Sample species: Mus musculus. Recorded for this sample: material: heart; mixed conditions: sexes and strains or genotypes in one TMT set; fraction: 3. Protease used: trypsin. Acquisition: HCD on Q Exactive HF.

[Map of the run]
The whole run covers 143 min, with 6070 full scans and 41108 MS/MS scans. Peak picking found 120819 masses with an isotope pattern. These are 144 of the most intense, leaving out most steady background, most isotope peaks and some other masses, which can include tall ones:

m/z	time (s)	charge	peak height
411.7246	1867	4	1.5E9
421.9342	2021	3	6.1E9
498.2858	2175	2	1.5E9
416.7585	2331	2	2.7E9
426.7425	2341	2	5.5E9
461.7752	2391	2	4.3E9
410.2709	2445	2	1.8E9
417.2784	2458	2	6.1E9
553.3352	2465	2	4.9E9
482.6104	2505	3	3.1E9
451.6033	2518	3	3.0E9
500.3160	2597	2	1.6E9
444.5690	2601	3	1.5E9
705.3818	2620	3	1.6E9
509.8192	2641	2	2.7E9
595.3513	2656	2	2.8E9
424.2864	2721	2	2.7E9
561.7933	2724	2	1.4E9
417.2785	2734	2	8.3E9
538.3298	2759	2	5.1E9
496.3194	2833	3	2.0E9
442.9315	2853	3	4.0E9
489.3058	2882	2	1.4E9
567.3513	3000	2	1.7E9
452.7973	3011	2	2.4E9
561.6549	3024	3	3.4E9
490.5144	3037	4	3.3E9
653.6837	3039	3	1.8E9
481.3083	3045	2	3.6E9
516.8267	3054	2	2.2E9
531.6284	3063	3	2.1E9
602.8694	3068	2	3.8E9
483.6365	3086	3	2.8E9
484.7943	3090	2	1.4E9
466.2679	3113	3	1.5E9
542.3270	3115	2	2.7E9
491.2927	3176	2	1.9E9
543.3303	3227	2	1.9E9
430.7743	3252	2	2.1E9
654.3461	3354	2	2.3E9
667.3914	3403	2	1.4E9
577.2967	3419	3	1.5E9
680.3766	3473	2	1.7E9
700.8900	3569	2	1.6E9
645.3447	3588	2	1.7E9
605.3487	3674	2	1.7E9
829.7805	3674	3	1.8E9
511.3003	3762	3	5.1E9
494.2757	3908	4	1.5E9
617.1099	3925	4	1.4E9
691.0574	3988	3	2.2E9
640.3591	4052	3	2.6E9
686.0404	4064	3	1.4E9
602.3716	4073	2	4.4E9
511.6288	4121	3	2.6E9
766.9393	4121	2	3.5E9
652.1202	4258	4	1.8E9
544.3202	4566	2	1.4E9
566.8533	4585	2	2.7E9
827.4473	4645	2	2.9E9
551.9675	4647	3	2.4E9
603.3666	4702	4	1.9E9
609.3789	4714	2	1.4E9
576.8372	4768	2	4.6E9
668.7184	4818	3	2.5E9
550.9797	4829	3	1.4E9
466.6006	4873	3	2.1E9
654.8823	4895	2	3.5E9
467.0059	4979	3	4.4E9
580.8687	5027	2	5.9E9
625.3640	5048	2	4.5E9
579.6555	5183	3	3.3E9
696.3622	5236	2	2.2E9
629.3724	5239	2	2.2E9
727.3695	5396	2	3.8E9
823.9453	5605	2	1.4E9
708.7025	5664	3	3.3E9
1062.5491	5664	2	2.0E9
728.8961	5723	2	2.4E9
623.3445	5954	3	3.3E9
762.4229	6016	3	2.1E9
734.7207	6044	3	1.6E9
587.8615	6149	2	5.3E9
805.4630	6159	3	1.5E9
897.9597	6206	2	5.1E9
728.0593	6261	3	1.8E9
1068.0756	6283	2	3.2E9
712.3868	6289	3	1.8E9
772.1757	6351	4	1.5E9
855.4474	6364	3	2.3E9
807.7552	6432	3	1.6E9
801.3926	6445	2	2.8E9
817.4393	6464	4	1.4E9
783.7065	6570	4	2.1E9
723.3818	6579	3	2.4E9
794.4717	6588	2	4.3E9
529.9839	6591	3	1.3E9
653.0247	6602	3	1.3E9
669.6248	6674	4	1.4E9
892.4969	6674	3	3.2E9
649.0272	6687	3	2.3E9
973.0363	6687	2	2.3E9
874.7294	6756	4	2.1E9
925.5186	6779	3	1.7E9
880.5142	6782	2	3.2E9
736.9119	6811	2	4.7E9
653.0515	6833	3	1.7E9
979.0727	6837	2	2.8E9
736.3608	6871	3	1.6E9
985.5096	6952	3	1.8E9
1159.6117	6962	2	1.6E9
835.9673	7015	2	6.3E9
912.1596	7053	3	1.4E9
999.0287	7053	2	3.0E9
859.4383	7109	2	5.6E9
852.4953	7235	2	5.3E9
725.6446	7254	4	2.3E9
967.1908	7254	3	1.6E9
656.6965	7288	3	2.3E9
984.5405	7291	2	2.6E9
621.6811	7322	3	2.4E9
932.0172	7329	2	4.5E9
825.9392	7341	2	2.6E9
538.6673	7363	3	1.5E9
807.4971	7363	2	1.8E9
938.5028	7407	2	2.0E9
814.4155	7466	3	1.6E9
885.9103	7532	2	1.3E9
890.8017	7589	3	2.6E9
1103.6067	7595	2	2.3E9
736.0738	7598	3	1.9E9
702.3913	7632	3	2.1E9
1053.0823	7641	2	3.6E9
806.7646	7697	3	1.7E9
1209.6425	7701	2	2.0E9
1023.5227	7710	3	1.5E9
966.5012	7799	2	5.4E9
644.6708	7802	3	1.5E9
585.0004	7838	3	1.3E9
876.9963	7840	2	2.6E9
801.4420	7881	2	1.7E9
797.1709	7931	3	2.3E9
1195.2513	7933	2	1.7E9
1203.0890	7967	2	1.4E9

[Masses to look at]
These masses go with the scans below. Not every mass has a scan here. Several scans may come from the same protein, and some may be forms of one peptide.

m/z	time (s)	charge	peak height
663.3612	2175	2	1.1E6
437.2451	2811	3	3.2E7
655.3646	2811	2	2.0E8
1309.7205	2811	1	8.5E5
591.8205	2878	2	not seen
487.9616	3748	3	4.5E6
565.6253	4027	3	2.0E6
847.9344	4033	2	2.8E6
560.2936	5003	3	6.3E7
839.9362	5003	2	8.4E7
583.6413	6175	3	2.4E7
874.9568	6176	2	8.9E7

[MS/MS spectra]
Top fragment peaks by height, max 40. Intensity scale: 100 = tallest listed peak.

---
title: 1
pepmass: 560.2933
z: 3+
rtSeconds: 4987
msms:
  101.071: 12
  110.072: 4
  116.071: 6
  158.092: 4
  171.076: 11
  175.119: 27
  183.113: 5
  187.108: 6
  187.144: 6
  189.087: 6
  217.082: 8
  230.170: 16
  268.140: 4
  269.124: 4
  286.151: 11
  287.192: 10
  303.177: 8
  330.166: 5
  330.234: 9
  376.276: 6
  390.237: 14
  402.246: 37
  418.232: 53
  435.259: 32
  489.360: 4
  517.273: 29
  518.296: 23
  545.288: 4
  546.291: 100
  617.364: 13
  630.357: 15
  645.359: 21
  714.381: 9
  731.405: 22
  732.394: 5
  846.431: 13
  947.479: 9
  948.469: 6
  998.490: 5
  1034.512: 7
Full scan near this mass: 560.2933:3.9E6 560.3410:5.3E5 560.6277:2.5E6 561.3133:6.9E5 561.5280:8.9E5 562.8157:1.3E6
Putative peptide: (+229.16)-GMQVSTDTLDVQR, very high
Interpreted peaks:
- 101.071: Q immonium
- 158.092: y1-NH3+
- 171.076: int ST-H2O
- 175.119: y1+
- 187.108: int VS
- 189.087: int ST
- 217.082: int TD
- 230.170: intact tag
- 286.151: y2-NH3+
- 287.192: b1+
- 303.177: y2+
- 330.166: int DTL
- 390.237: a2+
- 402.246: y3+
- 418.232: b2+
- 517.273: y4+
- 518.296: a3+
- 546.291: b3+
- 617.364: a4+
- 630.357: y5+
- 645.359: b4+
- 714.381: b5-H2O+
- 731.405: y6+
- 732.394: b5+
- 846.431: y7+
- 947.479: y8+
- 948.469: b7+
- 1034.512: y9+

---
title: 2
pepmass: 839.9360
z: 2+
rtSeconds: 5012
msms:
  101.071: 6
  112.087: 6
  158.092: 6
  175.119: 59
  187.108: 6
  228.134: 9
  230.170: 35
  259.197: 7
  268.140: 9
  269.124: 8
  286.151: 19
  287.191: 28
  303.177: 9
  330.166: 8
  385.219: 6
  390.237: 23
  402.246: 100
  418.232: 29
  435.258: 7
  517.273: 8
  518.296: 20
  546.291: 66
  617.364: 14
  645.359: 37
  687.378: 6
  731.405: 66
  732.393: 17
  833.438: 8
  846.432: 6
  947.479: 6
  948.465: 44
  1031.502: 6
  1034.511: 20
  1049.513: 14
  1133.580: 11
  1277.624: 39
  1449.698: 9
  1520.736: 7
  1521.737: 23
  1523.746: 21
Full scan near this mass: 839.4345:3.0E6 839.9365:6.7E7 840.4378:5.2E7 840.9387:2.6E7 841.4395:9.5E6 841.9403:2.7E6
Same neutral mass as scan 1, in a different charge state and at about the same time. The peaks in common include scan 1's y1+, y2+, y3+, y4+, y6+, y7+, y8+ and y9+.
Putative peptide: (+229.16)-GMQVSTDTLDVQR, very high
Interpreted peaks:
- 101.071: Q immonium
- 112.087: R-NH3 immonium
- 158.092: y1-NH3+
- 175.119: y1+
- 187.108: int VS
- 228.134: int QV
- 230.170: intact tag
- 259.197: a1+
- 286.151: y2-NH3+
- 287.191: b1+
- 303.177: y2+
- 330.166: int DTL
- 385.219: y3-NH3+
- 390.237: a2+
- 402.246: y3+
- 418.232: b2+
- 517.273: y4+
- 518.296: a3+
- 546.291: b3+
- 617.364: a4+
- 645.359: b4+
- 731.405: y6+
- 732.393: b5+
- 833.438: b6+
- 846.432: y7+
- 947.479: y8+
- 948.465: b7+
- 1031.502: b8-H2O+
- 1034.511: y9+
- 1049.513: b8+
- 1133.580: y10+
- 1277.624: b10+

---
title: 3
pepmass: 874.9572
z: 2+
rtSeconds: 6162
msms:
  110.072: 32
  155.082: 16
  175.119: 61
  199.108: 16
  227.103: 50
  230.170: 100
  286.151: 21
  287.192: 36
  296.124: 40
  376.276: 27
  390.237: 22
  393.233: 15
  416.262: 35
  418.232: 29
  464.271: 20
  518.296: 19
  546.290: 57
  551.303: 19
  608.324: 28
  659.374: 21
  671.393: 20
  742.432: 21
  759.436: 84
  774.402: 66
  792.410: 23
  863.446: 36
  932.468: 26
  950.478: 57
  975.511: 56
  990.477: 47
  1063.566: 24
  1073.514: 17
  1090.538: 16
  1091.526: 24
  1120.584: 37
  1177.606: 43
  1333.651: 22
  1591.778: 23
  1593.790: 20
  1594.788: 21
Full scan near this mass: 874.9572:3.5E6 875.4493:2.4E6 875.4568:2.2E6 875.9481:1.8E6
Putative peptide: (+229.16)-GMQIDTDTLEIQR, very high
Interpreted peaks:
- 175.119: y1+
- 230.170: intact tag
- 286.151: y2-NH3+
- 287.192: b1+
- 390.237: a2+
- 416.262: y3+
- 418.232: b2+
- 518.296: a3+
- 546.290: b3+
- 659.374: b4+
- 759.436: y6+
- 774.402: b5+
- 975.511: y8+
- 990.477: b7+
- 1073.514: b8-H2O+
- 1090.538: y9+
- 1091.526: b8+
- 1333.651: b10+

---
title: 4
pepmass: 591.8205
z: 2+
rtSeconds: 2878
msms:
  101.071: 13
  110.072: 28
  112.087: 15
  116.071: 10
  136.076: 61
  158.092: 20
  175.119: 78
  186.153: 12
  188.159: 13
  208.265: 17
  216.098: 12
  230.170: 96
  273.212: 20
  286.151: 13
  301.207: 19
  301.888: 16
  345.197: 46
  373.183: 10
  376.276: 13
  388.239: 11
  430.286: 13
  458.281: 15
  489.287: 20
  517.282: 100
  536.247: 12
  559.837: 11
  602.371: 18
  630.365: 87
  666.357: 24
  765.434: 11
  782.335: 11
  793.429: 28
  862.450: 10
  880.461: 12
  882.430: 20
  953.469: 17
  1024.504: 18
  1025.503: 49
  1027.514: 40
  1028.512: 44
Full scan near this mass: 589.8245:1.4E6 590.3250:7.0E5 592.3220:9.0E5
Putative peptide: (+229.16)-ASEIYSQR, very high
Interpreted peaks:
- 101.071: Q immonium
- 112.087: R-NH3 immonium
- 136.076: Y immonium
- 158.092: y1-NH3+
- 175.119: y1+
- 216.098: int SQ
- 230.170: intact tag
- 273.212: a1+
- 286.151: y2-NH3+
- 301.207: b1+
- 373.183: y3-NH3+
- 388.239: b2+
- 489.287: a3+
- 517.282: b3+
- 536.247: y4-NH3+
- 602.371: a4+
- 630.365: b4+
- 666.357: y5+
- 765.434: a5+
- 793.429: b5+
- 862.450: b6-H2O+
- 880.461: b6+
- 882.430: y7+

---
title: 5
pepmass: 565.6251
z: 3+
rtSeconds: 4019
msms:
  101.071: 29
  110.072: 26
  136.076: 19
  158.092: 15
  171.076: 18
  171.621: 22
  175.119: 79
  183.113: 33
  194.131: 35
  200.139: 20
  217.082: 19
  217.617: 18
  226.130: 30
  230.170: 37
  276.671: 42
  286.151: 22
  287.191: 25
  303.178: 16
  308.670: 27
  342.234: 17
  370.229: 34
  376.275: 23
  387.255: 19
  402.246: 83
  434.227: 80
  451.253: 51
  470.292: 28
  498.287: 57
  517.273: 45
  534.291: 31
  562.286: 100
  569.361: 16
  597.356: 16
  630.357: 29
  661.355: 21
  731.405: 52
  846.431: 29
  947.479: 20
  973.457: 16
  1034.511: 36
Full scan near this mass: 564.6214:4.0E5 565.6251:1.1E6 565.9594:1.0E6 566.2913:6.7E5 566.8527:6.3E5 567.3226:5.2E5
Compared with scan 1, the neutral mass is about 16.00 Da heavier. Shared peaks include scan 1's y2+, y3+, y4+, y5+, y6+, y7+, y8+ and y9+. Shifted by that mass: scan 1's b2+ to 434.227, b3+ to 562.286, b4+ to 661.355.
Putative peptide: (+229.16)-GM(+15.99)QVSTDTLDVQR, very high
Interpreted peaks:
- 101.071: Q immonium
- 158.092: y1-NH3+
- 175.119: y1+
- 217.082: int TD
- 230.170: intact tag
- 286.151: y2-NH3+
- 287.191: b1+
- 303.178: y2+
- 370.229: b2-CH4SO+
- 402.246: y3+
- 434.227: b2+
- 498.287: b3-CH4SO+
- 517.273: y4+
- 534.291: a3+
- 562.286: b3+
- 597.356: b4-CH4SO+
- 630.357: y5+
- 661.355: b4+
- 731.405: y6+
- 846.431: y7+
- 947.479: y8+
- 1034.511: y9+

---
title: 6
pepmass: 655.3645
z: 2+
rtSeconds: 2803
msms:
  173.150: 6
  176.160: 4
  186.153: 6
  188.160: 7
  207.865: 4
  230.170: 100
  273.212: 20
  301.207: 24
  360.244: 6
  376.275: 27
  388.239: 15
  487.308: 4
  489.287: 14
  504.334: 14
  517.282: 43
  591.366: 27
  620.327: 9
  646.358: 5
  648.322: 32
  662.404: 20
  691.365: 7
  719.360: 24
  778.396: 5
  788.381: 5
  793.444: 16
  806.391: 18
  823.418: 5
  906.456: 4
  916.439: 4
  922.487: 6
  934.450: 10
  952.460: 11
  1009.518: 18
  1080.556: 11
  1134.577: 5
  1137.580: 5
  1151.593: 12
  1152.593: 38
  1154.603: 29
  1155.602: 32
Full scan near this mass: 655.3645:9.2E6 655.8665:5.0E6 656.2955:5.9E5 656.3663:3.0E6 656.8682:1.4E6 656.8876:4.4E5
Putative peptide: (+229.16)-ASEMASQK(+229.16), very high
Interpreted peaks:
- 230.170: intact tag
- 273.212: a1+
- 301.207: b1+
- 360.244: a2+
- 376.275: y1+
- 388.239: b2+
- 487.308: y2-NH3+
- 489.287: a3+
- 504.334: y2+
- 517.282: b3+
- 591.366: y3+
- 620.327: a4+
- 646.358: prec-H2O++
- 648.322: b4+
- 662.404: y4+
- 691.365: a5+
- 719.360: b5+
- 778.396: a6+
- 788.381: b6-H2O+
- 793.444: y5+
- 806.391: b6+
- 906.456: a7+
- 916.439: b7-H2O+
- 922.487: y6+
- 934.450: b7+
- 1009.518: y7+

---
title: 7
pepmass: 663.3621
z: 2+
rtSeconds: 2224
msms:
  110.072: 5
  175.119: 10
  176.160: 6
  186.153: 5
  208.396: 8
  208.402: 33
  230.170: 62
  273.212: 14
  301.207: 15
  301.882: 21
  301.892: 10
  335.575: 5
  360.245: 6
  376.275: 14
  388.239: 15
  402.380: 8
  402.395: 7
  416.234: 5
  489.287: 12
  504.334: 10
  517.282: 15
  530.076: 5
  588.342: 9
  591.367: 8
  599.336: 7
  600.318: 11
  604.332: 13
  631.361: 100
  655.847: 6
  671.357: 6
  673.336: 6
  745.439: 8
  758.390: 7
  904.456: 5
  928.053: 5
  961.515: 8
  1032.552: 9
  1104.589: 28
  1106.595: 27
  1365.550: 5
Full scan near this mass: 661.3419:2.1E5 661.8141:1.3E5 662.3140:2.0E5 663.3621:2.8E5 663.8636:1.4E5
Compared with scan 6, the neutral mass is about 16.00 Da heavier. Shared peaks include scan 6's b1+, b2+, b3+, y1+, y2+ and y3+.
Putative peptide: (+229.16)-ASEM(+15.99)ASQK(+229.16), very high
Interpreted peaks:
- 230.170: intact tag
- 273.212: a1+
- 301.207: b1+
- 360.245: a2+
- 376.275: y1+
- 388.239: b2+
- 489.287: a3+
- 504.334: y2+
- 517.282: b3+
- 591.367: y3+
- 600.318: b4-CH4SO+
- 631.361: prec-CH4SO++
- 671.357: b5-CH4SO+
- 745.439: y5-CH4SO+
- 758.390: b6-CH4SO+
- 961.515: y7-CH4SO+

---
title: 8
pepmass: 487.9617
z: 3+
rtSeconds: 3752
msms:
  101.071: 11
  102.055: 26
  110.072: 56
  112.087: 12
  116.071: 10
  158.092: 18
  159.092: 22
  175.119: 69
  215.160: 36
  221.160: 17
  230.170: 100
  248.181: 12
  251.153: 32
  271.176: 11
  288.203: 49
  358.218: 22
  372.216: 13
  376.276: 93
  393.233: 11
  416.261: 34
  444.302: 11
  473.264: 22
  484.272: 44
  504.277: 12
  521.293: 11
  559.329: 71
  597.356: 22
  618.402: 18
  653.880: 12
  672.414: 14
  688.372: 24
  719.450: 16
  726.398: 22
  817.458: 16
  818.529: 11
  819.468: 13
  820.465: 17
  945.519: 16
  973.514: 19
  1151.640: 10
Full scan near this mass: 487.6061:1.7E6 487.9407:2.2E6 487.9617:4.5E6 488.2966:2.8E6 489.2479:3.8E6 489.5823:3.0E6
Putative peptide: (+229.16)-RDLETEIK(+229.16), very high
Interpreted peaks:
- 102.055: E immonium
- 112.087: R-NH3 immonium
- 230.170: intact tag
- 251.153: b2++
- 372.216: b4++
- 376.276: y1+
- 484.272: b2-NH3+
- 597.356: b3-NH3+
- 618.402: y3+
- 719.450: y4+
- 726.398: b4-NH3+
- 945.519: a6+
- 973.514: b6+

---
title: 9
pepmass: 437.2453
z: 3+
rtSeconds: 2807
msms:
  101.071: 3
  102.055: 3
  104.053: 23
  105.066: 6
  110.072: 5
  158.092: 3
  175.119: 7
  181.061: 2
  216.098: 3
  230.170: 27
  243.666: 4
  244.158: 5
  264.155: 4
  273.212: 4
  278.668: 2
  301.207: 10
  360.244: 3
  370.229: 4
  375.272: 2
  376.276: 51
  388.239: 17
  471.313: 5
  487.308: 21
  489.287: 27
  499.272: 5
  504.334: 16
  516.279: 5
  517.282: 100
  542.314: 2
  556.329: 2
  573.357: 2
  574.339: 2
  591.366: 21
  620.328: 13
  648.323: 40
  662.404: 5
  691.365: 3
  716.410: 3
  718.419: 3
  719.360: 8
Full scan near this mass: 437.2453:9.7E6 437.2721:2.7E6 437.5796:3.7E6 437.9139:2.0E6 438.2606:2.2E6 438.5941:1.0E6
The same neutral mass as scan 6, in a different charge state and at about the same time. Shared peaks include scan 6's b2+, b3+, b4+, b5+, y1+, y2+, y3+ and y4+.
Putative peptide: (+229.16)-ASEMASQK(+229.16), very high
Interpreted peaks:
- 101.071: Q immonium
- 102.055: E immonium
- 104.053: M immonium
- 216.098: int SQ
- 230.170: intact tag
- 244.158: y2-NH3++
- 273.212: a1+
- 301.207: b1+
- 360.244: a2+
- 370.229: b2-H2O+
- 376.276: y1+
- 388.239: b2+
- 487.308: y2-NH3+
- 489.287: a3+
- 499.272: b3-H2O+
- 504.334: y2+
- 517.282: b3+
- 573.357: y3-H2O+
- 574.339: y3-NH3+
- 591.366: y3+
- 620.328: a4+
- 648.323: b4+
- 662.404: y4+
- 691.365: a5+
- 719.360: b5+

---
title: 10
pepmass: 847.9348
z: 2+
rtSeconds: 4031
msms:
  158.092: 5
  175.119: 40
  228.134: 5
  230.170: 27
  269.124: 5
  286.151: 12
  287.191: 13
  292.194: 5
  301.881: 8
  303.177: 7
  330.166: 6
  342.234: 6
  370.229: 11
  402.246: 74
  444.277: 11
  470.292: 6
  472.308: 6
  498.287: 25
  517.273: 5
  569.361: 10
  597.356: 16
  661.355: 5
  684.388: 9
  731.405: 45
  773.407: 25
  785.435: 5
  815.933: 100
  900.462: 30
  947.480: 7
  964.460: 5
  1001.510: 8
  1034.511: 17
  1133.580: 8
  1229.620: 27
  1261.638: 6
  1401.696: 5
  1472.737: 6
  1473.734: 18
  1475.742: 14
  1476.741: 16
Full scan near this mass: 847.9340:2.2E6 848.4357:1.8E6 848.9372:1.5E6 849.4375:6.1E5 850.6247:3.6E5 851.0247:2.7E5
Same neutral mass as scan 5, at another charge and at about the same time. Recurring here: scan 5's b4+, y1+, y2+, y3+, y4+, y6+, y8+ and y9+.
Putative peptide: (+229.16)-GM(+15.99)QVSTDTLDVQR, very high
Interpreted peaks:
- 158.092: y1-NH3+
- 175.119: y1+
- 230.170: intact tag
- 286.151: y2-NH3+
- 287.191: b1+
- 303.177: y2+
- 330.166: int DTL
- 370.229: b2-CH4SO+
- 402.246: y3+
- 498.287: b3-CH4SO+
- 517.273: y4+
- 597.356: b4-CH4SO+
- 661.355: b4+
- 684.388: b5-CH4SO+
- 731.405: y6+
- 785.435: b6-CH4SO+
- 815.933: prec-CH4SO++
- 900.462: b7-CH4SO+
- 947.480: y8+
- 964.460: b7+
- 1001.510: b8-CH4SO+
- 1034.511: y9+
- 1133.580: y10+
- 1229.620: b10-CH4SO+
- 1261.638: y11+

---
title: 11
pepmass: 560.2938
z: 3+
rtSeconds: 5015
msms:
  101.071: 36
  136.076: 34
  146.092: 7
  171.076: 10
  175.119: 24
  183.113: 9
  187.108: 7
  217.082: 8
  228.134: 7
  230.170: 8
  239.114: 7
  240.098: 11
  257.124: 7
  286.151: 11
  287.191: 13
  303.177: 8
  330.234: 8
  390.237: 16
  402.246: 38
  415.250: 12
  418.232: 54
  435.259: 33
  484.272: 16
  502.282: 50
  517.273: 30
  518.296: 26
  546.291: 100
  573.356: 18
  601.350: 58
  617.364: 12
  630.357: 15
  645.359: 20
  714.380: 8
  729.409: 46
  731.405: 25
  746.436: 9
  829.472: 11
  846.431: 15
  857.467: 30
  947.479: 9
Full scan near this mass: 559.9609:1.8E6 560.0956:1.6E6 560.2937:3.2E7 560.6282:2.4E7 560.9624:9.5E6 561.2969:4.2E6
The same precursor as scan 1 and at about the same time. Shared peaks include scan 1's y1+, y2+, y3+, y4+, y5+, y6+, y7+ and y8+.
Putative peptide: (+229.16)-GMQVSTDTLDVQR, very high
Interpreted peaks:
- 101.071: Q immonium
- 175.119: y1+
- 187.108: int VS
- 217.082: int TD
- 228.134: int QV
- 230.170: intact tag
- 286.151: y2-NH3+
- 287.191: b1+
- 303.177: y2+
- 390.237: a2+
- 402.246: y3+
- 418.232: b2+
- 517.273: y4+
- 518.296: a3+
- 546.291: b3+
- 617.364: a4+
- 630.357: y5+
- 645.359: b4+
- 714.380: b5-H2O+
- 731.405: y6+
- 846.431: y7+
- 947.479: y8+

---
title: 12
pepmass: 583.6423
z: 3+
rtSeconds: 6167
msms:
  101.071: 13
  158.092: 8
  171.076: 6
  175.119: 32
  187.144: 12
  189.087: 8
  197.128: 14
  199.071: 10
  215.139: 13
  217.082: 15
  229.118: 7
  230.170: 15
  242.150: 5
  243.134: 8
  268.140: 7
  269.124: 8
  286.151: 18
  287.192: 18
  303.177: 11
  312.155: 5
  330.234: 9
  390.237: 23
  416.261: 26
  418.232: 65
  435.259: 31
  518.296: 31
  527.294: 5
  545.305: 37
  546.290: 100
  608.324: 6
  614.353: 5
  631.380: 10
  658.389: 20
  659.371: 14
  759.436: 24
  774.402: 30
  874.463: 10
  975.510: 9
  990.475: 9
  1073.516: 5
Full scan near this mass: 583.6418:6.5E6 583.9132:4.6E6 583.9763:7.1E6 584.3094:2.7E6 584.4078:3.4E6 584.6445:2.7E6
Same neutral mass as scan 3, in a different charge state and at about the same time. The peaks in common include scan 3's b3+, b4+, b5+, b7+, y1+, y3+, y6+ and y8+.
Putative peptide: (+229.16)-GMQIDTDTLEIQR, very high
Interpreted peaks:
- 101.071: Q immonium
- 158.092: y1-NH3+
- 175.119: y1+
- 187.144: int TL-CO
- 189.087: int DT-CO
- 197.128: int TL-H2O
- 199.071: int DT-H2O
- 215.139: int TL
- 217.082: int DT
- 229.118: int ID
- 230.170: intact tag
- 242.150: int QI
- 243.134: int LE
- 286.151: y2-NH3+
- 287.192: b1+
- 303.177: y2+
- 390.237: a2+
- 416.261: y3+
- 418.232: b2+
- 518.296: a3+
- 527.294: y4-H2O+
- 545.305: y4+
- 546.290: b3+
- 631.380: a4+
- 658.389: y5+
- 659.371: b4+
- 759.436: y6+
- 774.402: b5+
- 874.463: y7+
- 975.510: y8+
- 990.475: b7+
- 1073.516: b8-H2O+

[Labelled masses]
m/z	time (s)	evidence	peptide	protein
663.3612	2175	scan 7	(+229.16)-ASEM(+15.99)ASQK(+229.16)	Nebl
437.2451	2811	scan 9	(+229.16)-ASEMASQK(+229.16)	Nebl
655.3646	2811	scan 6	(+229.16)-ASEMASQK(+229.16)	Nebl
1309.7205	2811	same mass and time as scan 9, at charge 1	(+229.16)-ASEMASQK(+229.16)	Nebl
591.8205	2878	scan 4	(+229.16)-ASEIYSQR	Nebl
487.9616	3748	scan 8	(+229.16)-RDLETEIK(+229.16)	Nebl
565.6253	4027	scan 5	(+229.16)-GM(+15.99)QVSTDTLDVQR	Nebl
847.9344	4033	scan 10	(+229.16)-GM(+15.99)QVSTDTLDVQR	Nebl
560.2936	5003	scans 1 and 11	(+229.16)-GMQVSTDTLDVQR	Nebl
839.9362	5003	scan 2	(+229.16)-GMQVSTDTLDVQR	Nebl
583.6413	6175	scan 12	(+229.16)-GMQIDTDTLEIQR	Nebl
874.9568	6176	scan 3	(+229.16)-GMQIDTDTLEIQR	Nebl

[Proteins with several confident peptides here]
- Scans 1, 2, 3, 4, 5, 6, 7, 8, 9, 10, 11 and 12: 5 peptides of Nebulette (Nebl, B7ZCI2). These scans cover residues 461-473, 488-495, 498-510, 514-521 and 551-558 of its 1014 residues.